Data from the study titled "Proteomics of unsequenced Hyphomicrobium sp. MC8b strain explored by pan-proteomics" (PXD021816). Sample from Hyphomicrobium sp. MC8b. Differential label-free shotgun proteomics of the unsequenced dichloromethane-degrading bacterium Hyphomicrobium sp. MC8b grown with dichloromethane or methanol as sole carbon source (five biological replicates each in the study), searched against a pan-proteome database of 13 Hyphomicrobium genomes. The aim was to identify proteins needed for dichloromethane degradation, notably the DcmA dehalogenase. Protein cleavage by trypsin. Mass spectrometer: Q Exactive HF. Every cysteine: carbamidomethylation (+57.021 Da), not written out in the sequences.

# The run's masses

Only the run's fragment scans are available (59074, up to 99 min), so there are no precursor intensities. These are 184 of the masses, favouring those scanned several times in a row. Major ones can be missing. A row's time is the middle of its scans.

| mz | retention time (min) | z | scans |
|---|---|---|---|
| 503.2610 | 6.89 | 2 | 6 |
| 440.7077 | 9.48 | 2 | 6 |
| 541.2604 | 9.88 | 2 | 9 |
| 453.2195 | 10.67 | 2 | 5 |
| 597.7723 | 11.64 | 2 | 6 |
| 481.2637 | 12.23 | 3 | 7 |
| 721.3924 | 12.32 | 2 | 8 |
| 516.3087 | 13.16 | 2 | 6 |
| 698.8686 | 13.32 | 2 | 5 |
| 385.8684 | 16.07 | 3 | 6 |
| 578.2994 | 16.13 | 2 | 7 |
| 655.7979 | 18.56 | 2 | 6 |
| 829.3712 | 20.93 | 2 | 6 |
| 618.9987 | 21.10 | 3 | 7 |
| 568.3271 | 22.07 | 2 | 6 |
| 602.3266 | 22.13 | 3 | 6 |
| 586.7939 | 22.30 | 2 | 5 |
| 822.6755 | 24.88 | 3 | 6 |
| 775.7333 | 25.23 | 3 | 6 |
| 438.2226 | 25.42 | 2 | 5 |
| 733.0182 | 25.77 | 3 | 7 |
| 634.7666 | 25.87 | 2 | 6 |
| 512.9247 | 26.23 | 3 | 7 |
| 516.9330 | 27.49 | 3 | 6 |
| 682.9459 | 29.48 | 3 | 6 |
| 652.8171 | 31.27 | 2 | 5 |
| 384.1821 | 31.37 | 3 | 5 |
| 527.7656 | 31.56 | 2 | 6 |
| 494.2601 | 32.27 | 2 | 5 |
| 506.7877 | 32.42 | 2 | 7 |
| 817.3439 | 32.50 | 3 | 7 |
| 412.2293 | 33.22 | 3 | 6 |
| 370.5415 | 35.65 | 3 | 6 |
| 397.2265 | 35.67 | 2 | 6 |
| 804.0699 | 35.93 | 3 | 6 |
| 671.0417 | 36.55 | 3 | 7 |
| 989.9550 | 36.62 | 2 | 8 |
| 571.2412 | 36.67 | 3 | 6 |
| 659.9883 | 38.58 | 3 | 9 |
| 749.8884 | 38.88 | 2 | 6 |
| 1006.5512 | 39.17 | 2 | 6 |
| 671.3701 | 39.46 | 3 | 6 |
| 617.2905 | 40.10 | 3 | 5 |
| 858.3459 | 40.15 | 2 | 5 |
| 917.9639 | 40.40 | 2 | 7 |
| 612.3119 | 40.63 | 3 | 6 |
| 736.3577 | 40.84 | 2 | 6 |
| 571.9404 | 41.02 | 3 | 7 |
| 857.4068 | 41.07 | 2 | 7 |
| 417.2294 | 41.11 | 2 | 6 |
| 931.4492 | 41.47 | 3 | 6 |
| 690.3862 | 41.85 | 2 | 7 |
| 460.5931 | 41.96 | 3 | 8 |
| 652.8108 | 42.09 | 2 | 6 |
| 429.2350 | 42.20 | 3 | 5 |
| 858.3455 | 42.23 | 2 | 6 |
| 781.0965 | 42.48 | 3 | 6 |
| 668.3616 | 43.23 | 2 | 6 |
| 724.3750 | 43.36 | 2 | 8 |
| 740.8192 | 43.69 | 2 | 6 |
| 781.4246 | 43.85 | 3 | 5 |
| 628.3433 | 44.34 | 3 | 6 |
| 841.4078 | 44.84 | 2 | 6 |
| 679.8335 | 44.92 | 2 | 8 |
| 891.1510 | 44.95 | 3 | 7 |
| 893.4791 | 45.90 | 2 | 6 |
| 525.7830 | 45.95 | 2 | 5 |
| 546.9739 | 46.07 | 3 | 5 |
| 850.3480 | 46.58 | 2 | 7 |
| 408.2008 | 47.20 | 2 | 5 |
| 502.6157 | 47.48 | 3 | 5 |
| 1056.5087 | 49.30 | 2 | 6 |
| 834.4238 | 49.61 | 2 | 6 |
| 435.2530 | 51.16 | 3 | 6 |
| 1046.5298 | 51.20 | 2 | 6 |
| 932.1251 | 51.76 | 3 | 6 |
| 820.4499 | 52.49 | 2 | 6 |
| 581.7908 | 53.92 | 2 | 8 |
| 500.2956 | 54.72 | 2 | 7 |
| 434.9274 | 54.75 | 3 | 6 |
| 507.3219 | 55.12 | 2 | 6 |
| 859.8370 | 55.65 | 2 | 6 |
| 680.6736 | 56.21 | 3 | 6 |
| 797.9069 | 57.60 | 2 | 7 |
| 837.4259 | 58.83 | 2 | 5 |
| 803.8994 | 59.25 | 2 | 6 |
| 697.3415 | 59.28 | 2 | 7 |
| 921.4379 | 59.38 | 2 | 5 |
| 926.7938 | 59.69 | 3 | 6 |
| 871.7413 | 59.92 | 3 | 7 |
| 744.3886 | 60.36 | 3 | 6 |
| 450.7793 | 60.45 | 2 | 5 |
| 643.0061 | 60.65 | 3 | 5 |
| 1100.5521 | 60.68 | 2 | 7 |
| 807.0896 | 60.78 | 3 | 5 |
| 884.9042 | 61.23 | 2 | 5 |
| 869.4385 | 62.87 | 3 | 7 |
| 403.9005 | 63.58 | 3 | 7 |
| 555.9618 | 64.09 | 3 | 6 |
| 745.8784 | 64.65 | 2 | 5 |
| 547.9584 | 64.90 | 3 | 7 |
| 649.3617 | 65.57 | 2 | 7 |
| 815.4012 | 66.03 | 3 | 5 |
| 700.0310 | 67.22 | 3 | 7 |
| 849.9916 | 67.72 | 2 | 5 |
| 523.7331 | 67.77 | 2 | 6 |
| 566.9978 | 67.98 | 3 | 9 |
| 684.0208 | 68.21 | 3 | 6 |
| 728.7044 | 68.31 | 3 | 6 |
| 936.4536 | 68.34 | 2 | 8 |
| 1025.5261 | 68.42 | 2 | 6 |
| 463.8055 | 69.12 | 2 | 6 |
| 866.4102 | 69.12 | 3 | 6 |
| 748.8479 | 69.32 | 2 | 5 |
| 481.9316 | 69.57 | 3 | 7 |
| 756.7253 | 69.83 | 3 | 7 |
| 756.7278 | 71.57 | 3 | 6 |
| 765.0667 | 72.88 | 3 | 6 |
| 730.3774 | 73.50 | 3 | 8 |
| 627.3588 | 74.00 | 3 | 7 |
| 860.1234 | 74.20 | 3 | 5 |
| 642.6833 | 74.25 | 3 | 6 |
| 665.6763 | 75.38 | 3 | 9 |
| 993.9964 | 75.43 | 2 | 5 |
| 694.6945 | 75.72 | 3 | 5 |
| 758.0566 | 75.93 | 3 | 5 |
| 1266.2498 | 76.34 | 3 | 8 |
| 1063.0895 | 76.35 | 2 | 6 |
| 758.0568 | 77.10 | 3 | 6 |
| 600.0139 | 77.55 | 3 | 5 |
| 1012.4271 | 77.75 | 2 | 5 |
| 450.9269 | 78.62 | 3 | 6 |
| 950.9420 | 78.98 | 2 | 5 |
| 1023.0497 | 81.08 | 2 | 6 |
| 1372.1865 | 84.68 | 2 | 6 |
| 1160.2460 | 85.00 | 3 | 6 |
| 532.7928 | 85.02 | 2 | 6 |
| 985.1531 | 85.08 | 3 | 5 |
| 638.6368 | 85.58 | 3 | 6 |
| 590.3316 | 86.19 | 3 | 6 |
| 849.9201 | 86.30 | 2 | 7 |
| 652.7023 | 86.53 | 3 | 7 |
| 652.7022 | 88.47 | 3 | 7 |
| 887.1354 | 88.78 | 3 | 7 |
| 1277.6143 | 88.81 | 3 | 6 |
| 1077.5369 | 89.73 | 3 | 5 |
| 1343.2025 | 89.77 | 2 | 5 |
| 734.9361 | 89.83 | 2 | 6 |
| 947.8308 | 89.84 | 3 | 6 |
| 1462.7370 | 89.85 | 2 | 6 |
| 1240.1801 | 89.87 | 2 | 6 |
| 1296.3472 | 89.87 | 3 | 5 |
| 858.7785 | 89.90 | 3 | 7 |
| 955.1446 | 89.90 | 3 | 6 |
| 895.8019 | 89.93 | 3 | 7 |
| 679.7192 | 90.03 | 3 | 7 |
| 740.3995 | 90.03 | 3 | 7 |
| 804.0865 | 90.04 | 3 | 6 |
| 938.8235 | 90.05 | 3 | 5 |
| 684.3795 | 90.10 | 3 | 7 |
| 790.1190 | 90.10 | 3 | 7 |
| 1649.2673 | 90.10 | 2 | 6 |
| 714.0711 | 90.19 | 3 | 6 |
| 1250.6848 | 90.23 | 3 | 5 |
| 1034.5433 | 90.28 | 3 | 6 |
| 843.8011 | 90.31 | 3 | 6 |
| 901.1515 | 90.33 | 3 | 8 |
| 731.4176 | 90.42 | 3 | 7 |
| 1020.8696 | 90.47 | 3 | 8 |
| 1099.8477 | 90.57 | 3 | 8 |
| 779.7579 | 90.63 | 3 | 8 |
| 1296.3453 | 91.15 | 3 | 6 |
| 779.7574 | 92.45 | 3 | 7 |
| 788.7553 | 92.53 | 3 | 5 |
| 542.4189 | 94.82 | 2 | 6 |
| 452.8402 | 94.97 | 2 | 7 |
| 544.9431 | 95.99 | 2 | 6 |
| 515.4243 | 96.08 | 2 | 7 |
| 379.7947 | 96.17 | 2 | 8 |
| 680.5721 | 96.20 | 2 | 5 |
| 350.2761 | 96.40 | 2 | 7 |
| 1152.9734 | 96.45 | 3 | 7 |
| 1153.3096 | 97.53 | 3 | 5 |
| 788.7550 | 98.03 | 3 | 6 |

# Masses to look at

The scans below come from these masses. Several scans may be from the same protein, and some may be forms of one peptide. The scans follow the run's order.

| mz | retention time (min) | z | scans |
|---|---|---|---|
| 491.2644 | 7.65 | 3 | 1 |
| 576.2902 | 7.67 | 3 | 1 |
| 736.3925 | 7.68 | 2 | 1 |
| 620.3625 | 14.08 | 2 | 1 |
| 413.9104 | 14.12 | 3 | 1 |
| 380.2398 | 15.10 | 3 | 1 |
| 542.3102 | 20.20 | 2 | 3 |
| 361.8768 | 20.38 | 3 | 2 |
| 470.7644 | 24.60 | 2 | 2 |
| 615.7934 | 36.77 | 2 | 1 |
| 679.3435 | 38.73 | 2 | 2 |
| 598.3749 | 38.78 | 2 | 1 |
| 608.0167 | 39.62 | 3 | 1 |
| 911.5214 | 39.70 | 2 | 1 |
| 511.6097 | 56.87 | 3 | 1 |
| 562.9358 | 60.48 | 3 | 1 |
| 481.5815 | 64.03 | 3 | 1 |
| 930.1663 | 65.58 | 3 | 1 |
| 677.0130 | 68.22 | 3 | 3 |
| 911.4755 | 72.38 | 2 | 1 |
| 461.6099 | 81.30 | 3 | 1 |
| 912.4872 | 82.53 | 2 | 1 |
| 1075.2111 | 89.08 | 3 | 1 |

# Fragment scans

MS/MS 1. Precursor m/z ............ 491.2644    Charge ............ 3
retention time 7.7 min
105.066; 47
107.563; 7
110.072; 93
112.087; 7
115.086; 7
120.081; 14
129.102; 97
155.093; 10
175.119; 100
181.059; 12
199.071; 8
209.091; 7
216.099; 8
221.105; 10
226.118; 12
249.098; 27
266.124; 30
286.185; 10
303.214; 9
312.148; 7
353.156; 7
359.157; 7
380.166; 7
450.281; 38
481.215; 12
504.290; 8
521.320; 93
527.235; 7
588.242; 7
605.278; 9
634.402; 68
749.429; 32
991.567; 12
Labelled peaks: 175.12 [y1 +R], 303.21 [y2 +K], 450.28 [y3 +F], 521.32 [y4 +A], 634.40 [y5 +I], 749.43 [y6 +D], 991.57 [y8 +NK], 216.10 [b2 +SQ], 353.16 [b3 +H], 481.22 [b4 +Q], 286.19 [y2-NH3], 504.29 [y4-NH3], 199.07 [b2-NH3], 266.12 [internal QH], 380.17 [internal HQN], 110.07 [H immonium], 112.09 [R-NH3 immonium], 120.08 [F immonium]
Best hit: SQHQNKDIAFKR, 99%
Source protein: Peptide chain release factor 2 (prfB, N0B4S0, Hyphomicrobium denitrificans)

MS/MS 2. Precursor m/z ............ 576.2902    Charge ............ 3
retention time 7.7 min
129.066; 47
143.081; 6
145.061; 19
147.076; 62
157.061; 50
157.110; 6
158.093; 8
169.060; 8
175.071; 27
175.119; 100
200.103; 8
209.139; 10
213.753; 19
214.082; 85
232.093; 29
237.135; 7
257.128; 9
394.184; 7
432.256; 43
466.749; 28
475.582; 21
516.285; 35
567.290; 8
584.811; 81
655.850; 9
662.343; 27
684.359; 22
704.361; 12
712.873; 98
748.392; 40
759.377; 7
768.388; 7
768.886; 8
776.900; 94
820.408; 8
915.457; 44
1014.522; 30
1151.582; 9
Labelled peaks: none made
Best hit: not identified

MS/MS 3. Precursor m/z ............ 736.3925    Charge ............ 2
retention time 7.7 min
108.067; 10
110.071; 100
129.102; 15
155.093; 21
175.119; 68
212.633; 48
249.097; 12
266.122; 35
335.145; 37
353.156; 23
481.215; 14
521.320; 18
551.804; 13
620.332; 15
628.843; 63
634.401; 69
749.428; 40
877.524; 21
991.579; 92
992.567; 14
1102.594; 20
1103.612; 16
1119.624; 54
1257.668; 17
The same neutral mass as scan 1, at another charge and at about the same time. The peaks in common include that scan's b3, b4, y1, y4, y5 and y6.
Labelled peaks: 175.12 [y1 +R], 521.32 [y4 +AFK], 634.40 [y5 +I], 749.43 [y6 +D], 877.52 [y7 +K], 1119.62 [y9 +QN], 628.84 [y10²⁺ +H], 353.16 [b3 +SQH], 481.22 [b4 +Q], 1102.59 [y9-NH3], 551.80 [y9-NH3²⁺], 620.33 [y10-NH3²⁺], 335.15 [b3-H2O], 266.12 [internal QH], 110.07 [H immonium]
Best hit: SQHQNKDIAFKR, 99%
Source protein: Peptide chain release factor 2 (prfB, N0B4S0, Hyphomicrobium denitrificans)

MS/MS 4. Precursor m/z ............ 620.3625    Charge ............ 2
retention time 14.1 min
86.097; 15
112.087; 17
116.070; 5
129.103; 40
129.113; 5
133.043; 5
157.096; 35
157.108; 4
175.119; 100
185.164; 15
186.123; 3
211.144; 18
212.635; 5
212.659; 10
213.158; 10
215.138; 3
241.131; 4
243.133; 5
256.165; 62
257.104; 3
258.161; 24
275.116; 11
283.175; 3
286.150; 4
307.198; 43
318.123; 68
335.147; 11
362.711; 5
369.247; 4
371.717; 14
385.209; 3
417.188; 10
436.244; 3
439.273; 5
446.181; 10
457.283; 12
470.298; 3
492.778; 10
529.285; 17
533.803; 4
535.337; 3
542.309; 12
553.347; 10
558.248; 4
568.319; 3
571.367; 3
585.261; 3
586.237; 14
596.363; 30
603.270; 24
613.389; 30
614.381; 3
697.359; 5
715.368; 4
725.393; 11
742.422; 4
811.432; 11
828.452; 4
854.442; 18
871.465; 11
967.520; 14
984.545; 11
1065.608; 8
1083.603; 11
Labelled peaks: 175.12 [y1 +R], 613.39 [y5], 307.20 [y5²⁺], 742.42 [y6 +E], 371.72 [y6²⁺], 871.47 [y7 +E], 436.24 [y7²⁺], 984.55 [y8 +I], 492.78 [y8²⁺], 1083.60 [y9 +V], 542.31 [y9²⁺], 157.10 [b2 +GV], 256.17 [b3 +V], 369.25 [b4 +I], 1065.61 [b10], 157.11 [y1-H2O], 596.36 [y5-NH3], 725.39 [y6-NH3], 362.71 [y6-H2O²⁺], 854.44 [y7-NH3], 967.52 [y8-NH3], 533.80 [y9-NH3²⁺], 129.10 [a2], 185.16 [internal VI-CO], 186.12 [internal GK], 213.16 [internal VI], 215.14 [internal IE-CO], 243.13 [internal IE], 283.18 [internal PGK], 439.27 [internal PGKR], 86.10 [L/I immonium], 112.09 [R-NH3 immonium], 129.11 [R immonium]
Best hit: GVVIEEPGKRR, 99%
Source protein: Outer membrane protein OmpA (SAMN04488557_2731, A0A1I7NQ16, Hyphomicrobium facile)

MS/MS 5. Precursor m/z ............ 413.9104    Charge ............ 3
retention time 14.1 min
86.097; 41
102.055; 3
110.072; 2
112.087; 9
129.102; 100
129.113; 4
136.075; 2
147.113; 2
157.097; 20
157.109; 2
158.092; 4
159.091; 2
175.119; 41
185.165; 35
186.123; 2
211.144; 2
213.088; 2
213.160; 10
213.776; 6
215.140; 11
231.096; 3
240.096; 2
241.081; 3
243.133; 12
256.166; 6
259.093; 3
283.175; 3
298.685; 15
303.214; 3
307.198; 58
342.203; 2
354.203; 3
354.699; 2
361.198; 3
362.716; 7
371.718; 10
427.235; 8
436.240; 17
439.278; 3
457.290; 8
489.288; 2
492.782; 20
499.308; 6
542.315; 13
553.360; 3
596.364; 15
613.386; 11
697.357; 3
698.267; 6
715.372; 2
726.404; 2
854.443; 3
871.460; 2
The same neutral mass as scan 4, at another charge and at about the same time. The peaks in common include that scan's b3, y1, y5, y5²⁺, y6²⁺, y7²⁺, y8²⁺ and y9²⁺.
Labelled peaks: 175.12 [y1 +R], 613.39 [y5], 307.20 [y5²⁺], 371.72 [y6²⁺ +E], 436.24 [y7²⁺ +E], 492.78 [y8²⁺ +I], 542.32 [y9²⁺ +V], 157.10 [b2 +GV], 256.17 [b3 +V], 157.11 [y1-H2O], 158.09 [y1-NH3], 499.31 [y4-NH3], 596.36 [y5-NH3], 298.69 [y5-NH3²⁺], 362.72 [y6-H2O²⁺], 854.44 [y7-NH3], 427.24 [y7-H2O²⁺], 129.10 [a2], 185.17 [internal VI-CO], 186.12 [internal GK], 213.16 [internal VI], 215.14 [internal IE-CO], 231.10 [internal EE-CO], 241.08 [internal EE-H2O], 243.13 [internal IE], 259.09 [internal EE], 283.18 [internal PGK], 342.20 [internal VIE], 439.28 [internal PGKR], 86.10 [L/I immonium], 102.06 [E immonium], 112.09 [R-NH3 immonium], 129.11 [R immonium]
Best hit: GVVIEEPGKRR, 99%
Source protein: Outer membrane protein OmpA (SAMN04488557_2731, A0A1I7NQ16, Hyphomicrobium facile)

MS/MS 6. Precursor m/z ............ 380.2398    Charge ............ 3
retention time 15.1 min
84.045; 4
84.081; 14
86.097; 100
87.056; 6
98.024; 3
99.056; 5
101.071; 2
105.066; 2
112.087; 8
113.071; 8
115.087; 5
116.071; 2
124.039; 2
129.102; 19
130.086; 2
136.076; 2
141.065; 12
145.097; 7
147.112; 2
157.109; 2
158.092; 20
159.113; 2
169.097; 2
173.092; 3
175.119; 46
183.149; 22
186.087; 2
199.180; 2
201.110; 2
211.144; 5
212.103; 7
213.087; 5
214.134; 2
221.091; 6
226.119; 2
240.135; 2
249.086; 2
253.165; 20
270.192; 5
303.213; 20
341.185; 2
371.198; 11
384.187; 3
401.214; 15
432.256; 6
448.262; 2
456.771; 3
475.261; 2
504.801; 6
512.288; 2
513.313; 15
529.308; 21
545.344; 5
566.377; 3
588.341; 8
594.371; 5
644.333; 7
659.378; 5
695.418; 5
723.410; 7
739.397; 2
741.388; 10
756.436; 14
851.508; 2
Labelled peaks: 175.12 [y1 +R], 303.21 [y2 +K], 432.26 [y3 +E], 545.34 [y4 +I], 659.38 [y5 +N], 756.44 [y6 +P], 456.77 [y7²⁺ +R], 513.31 [y8²⁺ +L], 594.37 [b5], 157.11 [y1-H2O], 158.09 [y1-NH3], 448.26 [y7-NH3²⁺], 504.80 [y8-NH3²⁺], 199.18 [a2], 566.38 [a5], 212.10 [internal PN], 270.19 [internal LR], 84.05 [E-H2O immonium], 84.08 [K-NH3 immonium], 86.10 [L/I immonium], 87.06 [N immonium], 112.09 [R-NH3 immonium]
Best hit: ILRPNIEKR, 99%
Source protein: 2-polyprenylphenol 6-hydroxylase (HYPDE_41813, N0B8V4, Hyphomicrobium denitrificans)
Probably mixed in: NAPLPDKPER (3+, m/z 379.54): 186.09 [b2], 401.21 [y3], 529.31 [y4], 644.33 [y5], 741.39 [y6]

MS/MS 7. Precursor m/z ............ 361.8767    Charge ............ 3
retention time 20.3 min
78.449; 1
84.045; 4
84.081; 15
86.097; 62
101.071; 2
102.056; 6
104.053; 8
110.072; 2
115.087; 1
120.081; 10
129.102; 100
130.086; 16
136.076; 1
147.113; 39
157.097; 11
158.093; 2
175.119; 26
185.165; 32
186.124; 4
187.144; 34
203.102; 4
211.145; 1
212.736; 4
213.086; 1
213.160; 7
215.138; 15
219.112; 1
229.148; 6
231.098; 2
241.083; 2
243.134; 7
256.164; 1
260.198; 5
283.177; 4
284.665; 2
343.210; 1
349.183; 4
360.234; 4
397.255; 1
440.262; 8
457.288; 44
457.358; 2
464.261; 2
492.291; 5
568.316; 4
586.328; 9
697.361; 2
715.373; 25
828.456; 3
Compared with scan 5, the neutral mass is about 156.10 Da lighter. Recurring here: that scan's b2, b3 and y1. Moved by the same mass, divided by the ion's charge: scan 5's y5 to 457.29 (y4 here), y5²⁺ to 229.15 (y4²⁺ here), y9²⁺ to 464.26 (y8²⁺ here).
Labelled peaks: 175.12 [y1 +R], 360.23 [y3 +GK], 457.29 [y4 +P], 229.15 [y4²⁺], 586.33 [y5 +E], 715.37 [y6 +E], 828.46 [y7 +I], 464.26 [y8²⁺ +V], 157.10 [b2 +GV], 256.16 [b3 +V], 158.09 [y1-NH3], 343.21 [y3-NH3], 440.26 [y4-NH3], 568.32 [y5-H2O], 284.67 [y5-H2O²⁺], 697.36 [y6-H2O], 349.18 [y6-H2O²⁺], 129.10 [a2], 185.17 [internal VI-CO], 186.12 [internal GK], 213.16 [internal VI], 215.14 [internal IE-CO], 243.13 [internal IE], 283.18 [internal PGK], 84.05 [E-H2O immonium], 84.08 [K-NH3 immonium], 86.10 [L/I immonium], 102.06 [E immonium]
Best hit: GVVIEEPGKR, 99%
Source protein: Outer membrane protein OmpA (SAMN04488557_2731, A0A1I7NQ16, Hyphomicrobium facile)

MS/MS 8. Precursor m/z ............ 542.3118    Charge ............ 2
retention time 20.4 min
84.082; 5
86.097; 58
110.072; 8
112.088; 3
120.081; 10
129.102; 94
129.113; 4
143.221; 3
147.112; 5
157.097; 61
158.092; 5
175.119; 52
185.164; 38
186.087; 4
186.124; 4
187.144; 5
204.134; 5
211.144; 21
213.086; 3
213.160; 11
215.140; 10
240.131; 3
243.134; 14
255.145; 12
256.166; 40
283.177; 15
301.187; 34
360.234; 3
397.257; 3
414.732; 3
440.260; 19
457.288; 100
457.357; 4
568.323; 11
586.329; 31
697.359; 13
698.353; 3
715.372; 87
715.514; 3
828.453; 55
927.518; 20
Same neutral mass as scan 7, in a different charge state and at about the same time. Shared peaks include scan 7's b2, b3, y1, y3, y4, y5, y6 and y7.
Labelled peaks: 175.12 [y1 +R], 360.23 [y3 +GK], 457.29 [y4 +P], 586.33 [y5 +E], 715.37 [y6 +E], 828.45 [y7 +I], 414.73 [y7²⁺], 927.52 [y8 +V], 157.10 [b2 +GV], 256.17 [b3 +V], 158.09 [y1-NH3], 440.26 [y4-NH3], 568.32 [y5-H2O], 697.36 [y6-H2O], 698.35 [y6-NH3], 129.10 [a2], 185.16 [internal VI-CO], 186.12 [internal GK], 213.16 [internal VI], 215.14 [internal IE-CO], 243.13 [internal IE], 283.18 [internal PGK], 84.08 [K-NH3 immonium], 86.10 [L/I immonium], 112.09 [R-NH3 immonium], 129.11 [R immonium]
Best hit: GVVIEEPGKR, 99%
Source protein: Outer membrane protein OmpA (SAMN04488557_2731, A0A1I7NQ16, Hyphomicrobium facile)

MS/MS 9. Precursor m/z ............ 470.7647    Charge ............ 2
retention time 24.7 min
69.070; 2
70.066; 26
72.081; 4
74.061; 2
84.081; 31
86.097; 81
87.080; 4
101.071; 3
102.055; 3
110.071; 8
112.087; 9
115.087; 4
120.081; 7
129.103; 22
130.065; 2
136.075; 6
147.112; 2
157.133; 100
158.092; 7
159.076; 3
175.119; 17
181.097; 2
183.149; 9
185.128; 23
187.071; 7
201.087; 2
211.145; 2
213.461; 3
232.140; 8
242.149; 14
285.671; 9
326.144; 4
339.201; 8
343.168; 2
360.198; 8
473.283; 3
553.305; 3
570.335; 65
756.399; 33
Labelled peaks: 175.12 [y1 +R], 232.14 [y2 +G], 360.20 [y3 +Q], 473.28 [y4 +I], 570.34 [y5 +P], 285.67 [y5²⁺], 756.40 [y7 +GE], 185.13 [b2 +AI], 242.15 [b3 +G], 158.09 [y1-NH3], 343.17 [y3-NH3], 553.31 [y5-NH3], 157.13 [a2], 159.08 [internal GE-CO], 183.15 [internal PI-CO], 187.07 [internal GE], 211.15 [internal PI], 339.20 [internal PIQ], 70.07 [P immonium], 86.10 [L/I immonium], 101.07 [Q immonium], 102.06 [E immonium], 112.09 [R-NH3 immonium]
Best hit: AIGEPIQGR, 99%
Source protein: 2-polyprenylphenol 6-hydroxylase (HYPDE_41813, N0B8V4, Hyphomicrobium denitrificans)

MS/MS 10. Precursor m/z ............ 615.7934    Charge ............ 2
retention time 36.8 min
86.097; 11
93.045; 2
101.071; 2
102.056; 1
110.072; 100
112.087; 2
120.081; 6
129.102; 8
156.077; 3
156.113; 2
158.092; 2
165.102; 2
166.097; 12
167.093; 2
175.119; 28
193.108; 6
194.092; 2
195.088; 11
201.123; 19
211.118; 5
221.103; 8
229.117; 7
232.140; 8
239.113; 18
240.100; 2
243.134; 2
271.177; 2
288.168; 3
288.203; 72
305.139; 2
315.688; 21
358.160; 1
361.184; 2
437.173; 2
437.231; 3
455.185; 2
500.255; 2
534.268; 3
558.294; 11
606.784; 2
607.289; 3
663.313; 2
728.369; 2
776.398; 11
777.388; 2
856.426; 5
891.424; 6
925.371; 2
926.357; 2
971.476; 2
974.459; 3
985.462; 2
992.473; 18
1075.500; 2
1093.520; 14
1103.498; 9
Labelled peaks: 175.12 [y1 +R], 288.20 [y2 +L], 534.27 [y4 +MD], 663.31 [y5 +E], 776.40 [y6 +L], 891.42 [y7 +D], 992.47 [y8 +T], 1093.52 [y9 +T], 239.11 [b2 +HT], 455.19 [b4 +TD], 158.09 [y1-NH3], 271.18 [y2-NH3], 974.46 [y8-H2O], 1075.50 [y9-H2O], 221.10 [b2-H2O], 925.37 [b8-H2O], 211.12 [a2], 606.78 [precursor-H2O²⁺], 201.12 [internal DL-CO], 229.12 [internal DL], 243.13 [internal LE], 358.16 [internal DLE], 86.10 [L/I immonium], 102.06 [E immonium], 110.07 [H immonium], 112.09 [R-NH3 immonium], 607.29 [precursor-H2O²⁺ M+1]
Best hit: HTTDLEMDLR, 99%
Source protein: 2-polyprenylphenol 6-hydroxylase (HYPDE_41813, N0B8V4, Hyphomicrobium denitrificans)

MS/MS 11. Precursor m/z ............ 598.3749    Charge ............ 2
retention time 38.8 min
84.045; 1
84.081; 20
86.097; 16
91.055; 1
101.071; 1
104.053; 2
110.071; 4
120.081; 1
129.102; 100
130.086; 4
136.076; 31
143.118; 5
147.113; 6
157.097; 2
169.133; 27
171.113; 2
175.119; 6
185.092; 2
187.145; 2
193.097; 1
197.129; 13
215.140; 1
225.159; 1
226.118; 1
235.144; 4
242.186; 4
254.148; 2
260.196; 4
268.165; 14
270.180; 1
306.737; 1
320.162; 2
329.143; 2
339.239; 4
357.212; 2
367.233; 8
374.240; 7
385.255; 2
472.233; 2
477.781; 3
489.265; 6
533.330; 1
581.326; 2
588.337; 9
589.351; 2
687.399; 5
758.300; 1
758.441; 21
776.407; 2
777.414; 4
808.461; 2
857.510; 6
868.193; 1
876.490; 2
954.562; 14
Labelled peaks: 147.11 [y1 +K], 260.20 [y2 +L], 374.24 [y3 +N], 489.27 [y4 +D], 588.34 [y5 +V], 687.40 [y6 +V], 758.44 [y7 +A], 857.51 [y8 +V], 954.56 [y9 +P], 477.78 [y9²⁺], 242.19 [b2 +LK], 339.24 [b3 +P], 129.10 [y1-H2O], 130.09 [y1-NH3], 357.21 [y3-NH3], 225.16 [b2-NH3], 268.17 [internal PVA], 270.18 [internal VAV], 329.14 [internal VDN], 367.23 [internal PVAV], 581.33 [internal PVAVVD], 84.08 [K-NH3 immonium], 86.10 [L/I immonium]
Best hit: LKPVAVVDNLK, 99%
Source protein: 2-polyprenylphenol 6-hydroxylase (HYPDE_41813, N0B8V4, Hyphomicrobium denitrificans)

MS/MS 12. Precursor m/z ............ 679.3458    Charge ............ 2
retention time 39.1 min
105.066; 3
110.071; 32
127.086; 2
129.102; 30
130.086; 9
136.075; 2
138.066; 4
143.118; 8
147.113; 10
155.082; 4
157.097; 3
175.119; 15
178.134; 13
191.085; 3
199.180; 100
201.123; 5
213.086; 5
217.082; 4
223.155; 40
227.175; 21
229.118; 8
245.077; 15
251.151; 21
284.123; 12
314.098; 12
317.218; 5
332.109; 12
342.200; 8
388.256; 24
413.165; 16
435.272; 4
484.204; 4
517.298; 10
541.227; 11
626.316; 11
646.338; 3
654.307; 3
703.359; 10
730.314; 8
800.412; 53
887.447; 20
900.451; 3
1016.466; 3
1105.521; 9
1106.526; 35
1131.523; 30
Labelled peaks: 147.11 [y1 +K], 317.22 [y3 +GI], 388.26 [y4 +A], 517.30 [y5 +E], 646.34 [y6 +E], 703.36 [y7 +G], 800.41 [y8 +P], 887.45 [y9 +S], 1131.52 [y11 +DE], 227.18 [b2 +LI], 342.20 [b3 +D], 129.10 [y1-H2O], 130.09 [y1-NH3], 199.18 [a2], 127.09 [internal PG-CO], 155.08 [internal PG], 201.12 [internal ID-CO], 217.08 [internal ES], 229.12 [internal ID], 245.08 [internal DE], 284.12 [internal PGE], 314.10 [internal DES-H2O], 332.11 [internal DES], 413.17 [internal PGEE], 484.20 [internal PGEEA], 541.23 [internal PGEEAG]
Best hit: LIDESPGEEAGIK, 99%
Source protein: Peptide chain release factor 2 (prfB, N0B4S0, Hyphomicrobium denitrificans)

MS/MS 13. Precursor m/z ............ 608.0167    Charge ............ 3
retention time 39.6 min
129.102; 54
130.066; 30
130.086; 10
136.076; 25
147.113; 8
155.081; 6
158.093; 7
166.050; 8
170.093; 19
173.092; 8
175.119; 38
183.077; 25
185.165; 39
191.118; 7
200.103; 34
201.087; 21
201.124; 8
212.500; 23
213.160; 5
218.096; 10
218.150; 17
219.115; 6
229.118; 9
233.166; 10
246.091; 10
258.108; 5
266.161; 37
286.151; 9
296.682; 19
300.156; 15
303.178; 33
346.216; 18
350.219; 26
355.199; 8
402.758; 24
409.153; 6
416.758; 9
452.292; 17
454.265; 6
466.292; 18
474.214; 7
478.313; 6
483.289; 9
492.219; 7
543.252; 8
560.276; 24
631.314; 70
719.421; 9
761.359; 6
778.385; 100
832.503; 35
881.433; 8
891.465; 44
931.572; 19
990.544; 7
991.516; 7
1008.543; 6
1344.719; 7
Labelled peaks: 175.12 [y1 +R], 303.18 [y2 +Q], 560.28 [y4 +QE], 631.31 [y5 +A], 778.39 [y6 +F], 891.47 [y7 +I], 990.54 [y8 +V], 1344.72 [y12], 213.16 [b2 +LV], 350.22 [b3 +H], 478.31 [b4 +K], 719.42 [b7 +PSG], 832.50 [b8 +I], 416.76 [b8²⁺], 931.57 [b9 +V], 466.29 [b9²⁺], 158.09 [y1-NH3], 286.15 [y2-NH3], 543.25 [y4-NH3], 761.36 [y6-NH3], 185.17 [a2], 200.10 [internal AQ], 258.11 [internal QE], 266.16 [internal HK], 355.20 [internal PSGI], 454.27 [internal PSGIV]
Best hit: LVHKPSGIVIFAQEQR, 99%
Source protein: Peptide chain release factor 2 (prfB, N0B4S0, Hyphomicrobium denitrificans)

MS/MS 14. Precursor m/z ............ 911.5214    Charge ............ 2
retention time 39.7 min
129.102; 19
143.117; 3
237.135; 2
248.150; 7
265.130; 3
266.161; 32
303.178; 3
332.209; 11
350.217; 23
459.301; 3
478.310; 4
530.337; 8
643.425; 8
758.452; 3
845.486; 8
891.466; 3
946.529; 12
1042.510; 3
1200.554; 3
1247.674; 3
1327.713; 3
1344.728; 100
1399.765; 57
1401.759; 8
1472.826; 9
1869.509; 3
The same neutral mass as scan 13, at another charge and at about the same time. Shared peaks include scan 13's b3, b4, y2, y7 and y12.
Labelled peaks: 303.18 [y2 +QR], 891.47 [y7], 1247.67 [y11], 1344.73 [y12 +P], 1472.83 [y13 +K], 350.22 [b3 +LVH], 478.31 [b4 +K], 1327.71 [y12-NH3], 332.21 [b3-H2O], 237.14 [internal VH], 266.16 [internal HK]
Best hit: LVHKPSGIVIFAQEQR, 90%
Source protein: Peptide chain release factor 2 (prfB, N0B4S0, Hyphomicrobium denitrificans)

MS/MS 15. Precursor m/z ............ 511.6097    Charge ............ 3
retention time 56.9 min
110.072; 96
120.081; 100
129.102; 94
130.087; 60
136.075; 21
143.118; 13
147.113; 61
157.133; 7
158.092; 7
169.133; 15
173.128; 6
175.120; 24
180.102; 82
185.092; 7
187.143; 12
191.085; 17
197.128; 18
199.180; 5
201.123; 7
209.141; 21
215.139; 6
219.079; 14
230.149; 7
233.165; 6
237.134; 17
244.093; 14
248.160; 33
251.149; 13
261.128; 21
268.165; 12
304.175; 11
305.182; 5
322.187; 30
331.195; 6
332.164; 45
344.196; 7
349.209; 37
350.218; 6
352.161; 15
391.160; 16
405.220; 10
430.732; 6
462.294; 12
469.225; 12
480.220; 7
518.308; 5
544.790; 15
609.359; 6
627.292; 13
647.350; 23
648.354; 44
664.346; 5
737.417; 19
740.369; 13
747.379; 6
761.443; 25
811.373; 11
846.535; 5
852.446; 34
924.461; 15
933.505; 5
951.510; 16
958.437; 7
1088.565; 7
Labelled peaks: none made
Best hit: unassigned

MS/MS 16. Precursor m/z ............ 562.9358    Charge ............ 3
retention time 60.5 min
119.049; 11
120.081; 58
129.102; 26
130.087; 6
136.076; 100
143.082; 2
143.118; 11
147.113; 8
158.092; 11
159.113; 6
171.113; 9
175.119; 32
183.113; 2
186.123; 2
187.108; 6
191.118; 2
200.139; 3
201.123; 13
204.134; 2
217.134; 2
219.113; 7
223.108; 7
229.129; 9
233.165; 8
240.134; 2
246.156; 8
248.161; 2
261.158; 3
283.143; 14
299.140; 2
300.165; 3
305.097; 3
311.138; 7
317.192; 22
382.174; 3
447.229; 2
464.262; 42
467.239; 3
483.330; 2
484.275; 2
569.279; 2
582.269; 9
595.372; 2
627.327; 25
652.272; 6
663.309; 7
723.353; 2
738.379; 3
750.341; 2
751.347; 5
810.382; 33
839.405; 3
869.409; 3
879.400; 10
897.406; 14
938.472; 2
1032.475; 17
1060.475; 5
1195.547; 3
Labelled peaks: 175.12 [y1 +R], 246.16 [y2 +A], 317.19 [y3 +A], 464.26 [y4 +F], 627.33 [y5 +Y], 311.14 [b2 +FY], 467.24 [b3 +R], 582.27 [b4 +D], 810.38 [b6 +LD], 897.41 [b7 +S], 1060.48 [b8 +Y], 158.09 [y1-NH3], 229.13 [y2-NH3], 300.17 [y3-NH3], 447.23 [y4-NH3], 879.40 [b7-H2O], 283.14 [a2], 869.41 [a7], 1032.48 [a8], 143.08 [internal AA], 191.12 [internal FA-CO], 219.11 [internal FA], 382.17 [internal YFA], 120.08 [F immonium], 136.08 [Y immonium]
Best hit: FYRDLDSYYFAAR, 99%
Source protein: 2-polyprenylphenol 6-hydroxylase (HYPDE_41813, N0B8V4, Hyphomicrobium denitrificans)

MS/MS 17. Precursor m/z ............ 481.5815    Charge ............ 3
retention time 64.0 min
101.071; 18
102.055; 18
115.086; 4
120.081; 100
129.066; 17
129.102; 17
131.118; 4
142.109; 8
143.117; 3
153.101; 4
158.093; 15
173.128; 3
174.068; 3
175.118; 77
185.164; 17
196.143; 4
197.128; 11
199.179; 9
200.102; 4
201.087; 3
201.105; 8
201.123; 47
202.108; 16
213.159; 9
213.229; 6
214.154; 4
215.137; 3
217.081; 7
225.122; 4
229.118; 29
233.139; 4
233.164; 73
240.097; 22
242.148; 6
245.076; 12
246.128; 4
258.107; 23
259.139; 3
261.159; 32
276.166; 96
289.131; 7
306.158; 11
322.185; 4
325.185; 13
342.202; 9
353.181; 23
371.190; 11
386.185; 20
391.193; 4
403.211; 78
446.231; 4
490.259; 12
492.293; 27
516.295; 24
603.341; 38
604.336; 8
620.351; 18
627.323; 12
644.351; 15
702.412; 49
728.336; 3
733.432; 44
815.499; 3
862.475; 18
Labelled peaks: 175.12 [y1 +R], 306.16 [y2 +M], 403.21 [y3 +P], 202.11 [y3²⁺], 516.30 [y4 +L], 644.35 [y5 +Q], 258.11 [b2 +EQ], 371.19 [b3 +I], 728.34 [b6 +IDE], 158.09 [y1-NH3], 289.13 [y2-NH3], 386.19 [y3-NH3], 627.32 [y5-NH3], 240.10 [b2-H2O], 353.18 [b3-H2O], 102.06 [a1], 342.20 [internal IID], 101.07 [Q immonium]
Best hit: EQIIDEAQLPMR, 99%

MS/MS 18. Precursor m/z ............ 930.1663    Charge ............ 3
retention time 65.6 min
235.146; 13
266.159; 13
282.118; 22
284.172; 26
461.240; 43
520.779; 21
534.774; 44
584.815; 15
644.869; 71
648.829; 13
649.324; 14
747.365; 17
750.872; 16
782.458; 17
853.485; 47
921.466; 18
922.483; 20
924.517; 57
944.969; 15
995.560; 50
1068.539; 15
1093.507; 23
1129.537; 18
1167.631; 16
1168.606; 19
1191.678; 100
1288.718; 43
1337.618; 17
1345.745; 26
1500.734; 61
Labelled peaks: 284.17 [y2 +HK], 782.46 [y7], 853.49 [y8 +A], 924.52 [y9 +A], 995.56 [y10 +A], 1191.68 [y12 +PV], 1288.72 [y13 +P], 644.87 [y13²⁺], 1345.75 [y14 +G], 921.47 [b9], 461.24 [b9²⁺], 1068.54 [b10 +F], 534.77 [b10²⁺], 648.83 [b12²⁺ +VE], 1500.73 [b14 +FG], 750.87 [b14²⁺], 266.16 [y2-H2O]
Best hit: ALGGKLEDHFVEFGPPVAAASIAQVHK, 90%
Source protein: 2-polyprenylphenol 6-hydroxylase (HYPDE_41813, N0B8V4, Hyphomicrobium denitrificans)

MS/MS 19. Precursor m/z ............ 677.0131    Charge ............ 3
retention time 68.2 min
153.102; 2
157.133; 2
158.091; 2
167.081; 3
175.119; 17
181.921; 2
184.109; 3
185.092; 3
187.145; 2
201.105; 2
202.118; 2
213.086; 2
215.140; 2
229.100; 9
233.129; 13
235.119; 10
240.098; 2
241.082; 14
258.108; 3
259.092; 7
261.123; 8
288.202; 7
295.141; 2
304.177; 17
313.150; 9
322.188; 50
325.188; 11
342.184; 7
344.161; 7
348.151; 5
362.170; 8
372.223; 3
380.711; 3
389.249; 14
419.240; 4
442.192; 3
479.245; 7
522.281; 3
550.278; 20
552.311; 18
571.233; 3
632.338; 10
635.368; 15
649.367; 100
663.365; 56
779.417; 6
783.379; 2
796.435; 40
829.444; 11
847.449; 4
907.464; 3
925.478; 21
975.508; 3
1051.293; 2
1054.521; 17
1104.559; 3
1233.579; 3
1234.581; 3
Labelled peaks: none made
Best hit: no peptide assigned

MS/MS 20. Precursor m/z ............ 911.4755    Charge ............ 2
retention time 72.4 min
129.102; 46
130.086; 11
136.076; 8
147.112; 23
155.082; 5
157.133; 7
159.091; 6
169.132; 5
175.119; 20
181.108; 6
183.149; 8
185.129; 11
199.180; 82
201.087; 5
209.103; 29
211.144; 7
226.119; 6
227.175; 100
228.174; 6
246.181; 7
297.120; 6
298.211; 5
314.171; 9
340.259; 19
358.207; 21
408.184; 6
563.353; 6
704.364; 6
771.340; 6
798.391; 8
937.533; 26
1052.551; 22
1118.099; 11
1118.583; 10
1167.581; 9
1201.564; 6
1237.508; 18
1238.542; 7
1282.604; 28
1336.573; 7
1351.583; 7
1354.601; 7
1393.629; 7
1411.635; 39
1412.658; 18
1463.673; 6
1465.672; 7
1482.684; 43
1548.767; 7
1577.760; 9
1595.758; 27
Labelled peaks: 147.11 [y1 +K], 246.18 [y2 +V], 563.35 [y5 +GFL], 937.53 [y8 +SMR], 1052.55 [y9 +D], 1167.58 [y10 +D], 1282.60 [y11 +D], 1411.64 [y12 +E], 1482.68 [y13 +A], 1595.76 [y14 +L], 798.39 [y14²⁺], 227.18 [b2 +IL], 340.26 [b3 +L], 1463.67 [b13], 129.10 [y1-H2O], 130.09 [y1-NH3], 1393.63 [y12-H2O], 1465.67 [y13-NH3], 1577.76 [y14-H2O], 199.18 [a2], 157.13 [internal LA-CO], 185.13 [internal LA], 201.09 [internal AE], 298.21 [internal LLA], 314.17 [internal LAE]
Best hit: ILLAEDDDSMRGFLVK, 99%
Source protein: Two-component system, cell cycle response regulator CpdR (SAMN04488557_0576, A0A1I7MWD1, Hyphomicrobium facile)

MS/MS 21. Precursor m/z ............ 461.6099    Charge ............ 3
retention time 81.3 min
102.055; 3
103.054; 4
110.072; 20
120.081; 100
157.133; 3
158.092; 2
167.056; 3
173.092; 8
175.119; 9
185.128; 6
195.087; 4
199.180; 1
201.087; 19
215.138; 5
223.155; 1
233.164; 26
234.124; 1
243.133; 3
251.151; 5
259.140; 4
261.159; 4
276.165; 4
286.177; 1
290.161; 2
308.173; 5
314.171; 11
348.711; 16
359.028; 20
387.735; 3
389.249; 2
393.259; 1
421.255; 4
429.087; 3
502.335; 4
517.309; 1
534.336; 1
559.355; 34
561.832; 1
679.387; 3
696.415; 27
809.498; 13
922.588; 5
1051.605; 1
Labelled peaks: 175.12 [y1 +R], 276.17 [y2 +T], 389.25 [y3 +I], 502.34 [y4 +L], 559.36 [y5 +G], 696.42 [y6 +H], 348.71 [y6²⁺], 809.50 [y7 +L], 922.59 [y8 +I], 561.83 [y10²⁺ +AE], 261.16 [b2 +FL], 158.09 [y1-NH3], 259.14 [y2-NH3], 679.39 [y6-NH3], 517.31 [y9-H2O²⁺], 233.16 [a2], 157.13 [internal LA-CO], 173.09 [internal AE-CO], 185.13 [internal LA], 195.09 [internal HG], 201.09 [internal AE], 215.14 [internal IT], 223.16 [internal LH-CO], 243.13 [internal EI], 251.15 [internal LH], 308.17 [internal LHG], 314.17 [internal LAE], 421.26 [internal ILHG], 102.06 [E immonium], 110.07 [H immonium], 120.08 [F immonium]
Best hit: FLAEILHGLITR, 99%
Source protein: 2-polyprenylphenol 6-hydroxylase (HYPDE_41813, N0B8V4, Hyphomicrobium denitrificans)

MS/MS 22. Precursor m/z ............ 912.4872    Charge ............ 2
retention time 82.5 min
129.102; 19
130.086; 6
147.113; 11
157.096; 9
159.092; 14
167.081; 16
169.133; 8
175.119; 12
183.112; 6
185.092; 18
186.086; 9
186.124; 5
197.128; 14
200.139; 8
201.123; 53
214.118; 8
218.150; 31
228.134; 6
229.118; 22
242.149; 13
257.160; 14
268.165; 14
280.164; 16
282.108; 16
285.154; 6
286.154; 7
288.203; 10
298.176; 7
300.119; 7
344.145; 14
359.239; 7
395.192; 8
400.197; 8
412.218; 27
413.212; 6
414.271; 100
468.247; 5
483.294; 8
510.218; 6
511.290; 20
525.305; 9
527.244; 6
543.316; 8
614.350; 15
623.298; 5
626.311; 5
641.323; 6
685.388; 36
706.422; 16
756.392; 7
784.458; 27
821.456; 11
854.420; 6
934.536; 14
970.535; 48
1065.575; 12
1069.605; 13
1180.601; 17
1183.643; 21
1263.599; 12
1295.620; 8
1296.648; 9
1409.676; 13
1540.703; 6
Labelled peaks: 147.11 [y1 +K], 218.15 [y2 +A], 414.27 [y4 +PV], 543.32 [y5 +E], 614.35 [y6 +A], 685.39 [y7 +A], 784.46 [y8 +V], 970.54 [y9 +W], 1069.61 [y10 +V], 1183.64 [y11 +N], 229.12 [b2 +DL], 344.15 [b3 +D], 854.42 [b8], 129.10 [y1-H2O], 130.09 [y1-NH3], 200.14 [y2-H2O], 525.31 [y5-H2O], 510.22 [b5-H2O], 623.30 [b6-H2O], 201.12 [a2], 157.10 [internal PS-CO], 167.08 [internal PS-H2O], 169.13 [internal PV-CO], 185.09 [internal PS], 186.12 [internal NV-CO], 197.13 [internal PV], 214.12 [internal NV], 228.13 [internal LN], 242.15 [internal VAA], 268.17 [internal PVA], 280.16 [internal PSL-H2O], 282.11 [internal DPS-H2O], 286.15 [internal VW], 298.18 [internal PSL], 300.12 [internal DPS], 400.20 [internal NVW], 412.22 [internal PSLN], 511.29 [internal PSLNV], 159.09 [W immonium]
Best hit: DLDPSLNVWVAAEPVAK, 90%
Source protein: a variant or close relative of 2-polyprenylphenol 6-hydroxylase (HYPDE_41813, N0B8V4, Hyphomicrobium denitrificans)
Probably mixed in: AGGVMNDDMIDAYIALR (2+, m/z 912.94): 175.12 [y1], 186.09 [b3], 285.15 [b4], 288.20 [y2], 359.24 [y3], 706.42 [y6], 821.46 [y7], 934.54 [y8], 1065.58 [y9], 1180.60 [y10], 1409.68 [y12], 1540.70 [y13]

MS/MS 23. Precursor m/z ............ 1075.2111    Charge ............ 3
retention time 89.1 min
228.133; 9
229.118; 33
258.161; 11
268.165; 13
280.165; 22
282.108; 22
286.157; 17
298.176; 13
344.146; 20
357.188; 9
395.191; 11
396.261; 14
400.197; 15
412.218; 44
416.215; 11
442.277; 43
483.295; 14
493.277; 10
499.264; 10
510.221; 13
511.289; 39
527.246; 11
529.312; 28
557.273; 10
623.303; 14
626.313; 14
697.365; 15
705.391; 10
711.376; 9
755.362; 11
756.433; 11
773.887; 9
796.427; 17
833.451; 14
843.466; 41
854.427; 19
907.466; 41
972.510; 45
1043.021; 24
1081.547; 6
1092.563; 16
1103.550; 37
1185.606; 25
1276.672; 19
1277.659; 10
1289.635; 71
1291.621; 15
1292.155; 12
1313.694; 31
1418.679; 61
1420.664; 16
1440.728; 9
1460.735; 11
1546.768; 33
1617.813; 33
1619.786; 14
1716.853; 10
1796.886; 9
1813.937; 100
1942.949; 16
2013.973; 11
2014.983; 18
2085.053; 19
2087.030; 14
Against scan 22, the neutral mass is about 1399.65 Da heavier. Recurring here: scan 22's b2, b3 and b8. Shifted by that mass: scan 22's y1 to 1546.77 (y13 here), y2 to 1617.81 (y14 here), y4 to 1813.94 (y16 here), y5 to 1942.95 (y17 here), y6 to 2013.97 (y18 here).
Labelled peaks: 442.28 [y4], 529.31 [y5 +S], 756.43 [y7 +NL], 1103.55 [y10 +M(+15.99)EA], 1289.64 [y11 +W], 1418.68 [y12 +E], 1546.77 [y13 +K], 773.89 [y13²⁺], 1617.81 [y14 +A], 1716.85 [y15 +V], 1813.94 [y16 +P], 907.47 [y16²⁺], 1942.95 [y17 +E], 2013.97 [y18 +A], 2085.05 [y19 +A], 1043.02 [y19²⁺], 1092.56 [y20²⁺ +V], 1185.61 [y21²⁺ +W], 1292.16 [y23²⁺ +NV], 1440.73 [y26²⁺ +PSL], 229.12 [b2 +DL], 344.15 [b3 +D], 755.36 [b7], 854.43 [b8 +V], 1291.62 [b23²⁺], 511.29 [y5-H2O], 1796.89 [y16-NH3], 510.22 [b5-H2O], 623.30 [b6-H2O], 228.13 [internal LN], 258.16 [internal VW-CO], 268.17 [internal PVA], 280.17 [internal PSL-H2O], 286.16 [internal VW], 298.18 [internal PSL], 396.26 [internal PVAK], 400.20 [internal NVW], 412.22 [internal PSLN], 499.26 [internal NVWV], 697.37 [internal PSLNVW], 2014.98 [y18 M+1]
Best hit: DLDPSLNVWVAAEPVAKEWM(+15.99)EANLSPLGR, 99%
Source protein: a variant or close relative of 2-polyprenylphenol 6-hydroxylase (HYPDE_41813, N0B8V4, Hyphomicrobium denitrificans)

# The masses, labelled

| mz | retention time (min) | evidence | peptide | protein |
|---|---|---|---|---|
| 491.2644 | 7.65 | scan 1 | SQHQNKDIAFKR | prfB |
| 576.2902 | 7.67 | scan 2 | unknown | - |
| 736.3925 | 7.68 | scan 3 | SQHQNKDIAFKR | prfB |
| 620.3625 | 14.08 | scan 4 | GVVIEEPGKRR | Outer membrane protein OmpA (A0A1I7NQ16) |
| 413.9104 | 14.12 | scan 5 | GVVIEEPGKRR | Outer membrane protein OmpA (A0A1I7NQ16) |
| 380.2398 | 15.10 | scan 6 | ILRPNIEKR | 2-polyprenylphenol 6-hydroxylase (N0B8V4) |
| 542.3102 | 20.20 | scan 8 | GVVIEEPGKR | Outer membrane protein OmpA (A0A1I7NQ16) |
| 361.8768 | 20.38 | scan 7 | GVVIEEPGKR | Outer membrane protein OmpA (A0A1I7NQ16) |
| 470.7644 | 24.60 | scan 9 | AIGEPIQGR | 2-polyprenylphenol 6-hydroxylase (N0B8V4) |
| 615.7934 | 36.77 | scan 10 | HTTDLEMDLR | 2-polyprenylphenol 6-hydroxylase (N0B8V4) |
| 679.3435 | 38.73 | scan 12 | LIDESPGEEAGIK | prfB |
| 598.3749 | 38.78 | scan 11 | LKPVAVVDNLK | 2-polyprenylphenol 6-hydroxylase (N0B8V4) |
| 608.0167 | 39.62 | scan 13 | LVHKPSGIVIFAQEQR | prfB |
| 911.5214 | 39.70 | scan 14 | LVHKPSGIVIFAQEQR | prfB |
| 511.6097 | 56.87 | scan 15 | unknown | - |
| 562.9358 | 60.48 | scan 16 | FYRDLDSYYFAAR | 2-polyprenylphenol 6-hydroxylase (N0B8V4) |
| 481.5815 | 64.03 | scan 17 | EQIIDEAQLPMR | - |
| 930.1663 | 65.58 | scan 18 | ALGGKLEDHFVEFGPPVAAASIAQVHK | 2-polyprenylphenol 6-hydroxylase (N0B8V4) |
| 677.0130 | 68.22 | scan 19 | unknown | - |
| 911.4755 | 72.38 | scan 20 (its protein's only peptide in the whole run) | ILLAEDDDSMRGFLVK | Two-component system, cell cycle response regulator CpdR (A0A1I7MWD1) (rests on one peptide) |
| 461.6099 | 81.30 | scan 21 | FLAEILHGLITR | 2-polyprenylphenol 6-hydroxylase (N0B8V4) |
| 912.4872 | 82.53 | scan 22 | DLDPSLNVWVAAEPVAK | a variant or close relative of 2-polyprenylphenol 6-hydroxylase (N0B8V4) |
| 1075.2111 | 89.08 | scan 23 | DLDPSLNVWVAAEPVAKEWM(+15.99)EANLSPLGR | a variant or close relative of 2-polyprenylphenol 6-hydroxylase (N0B8V4) |

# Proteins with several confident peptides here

- Scans 1, 3, 12, 13 and 14: 3 peptides of Peptide chain release factor 2 (prfB, N0B4S0, Hyphomicrobium denitrificans). These scans cover residues 109-121 and 207-234 of its 323 residues.
- Scans 4, 5, 7 and 8: 2 peptides of Outer membrane protein OmpA (SAMN04488557_2731, A0A1I7NQ16, Hyphomicrobium facile). These scans cover residues 274-284 of its 582 residues.
- Scans 6, 9, 10, 11, 16, 18, 21, 22 and 23: 9 peptides of 2-polyprenylphenol 6-hydroxylase (HYPDE_41813, N0B8V4, Hyphomicrobium denitrificans) or of its close relatives.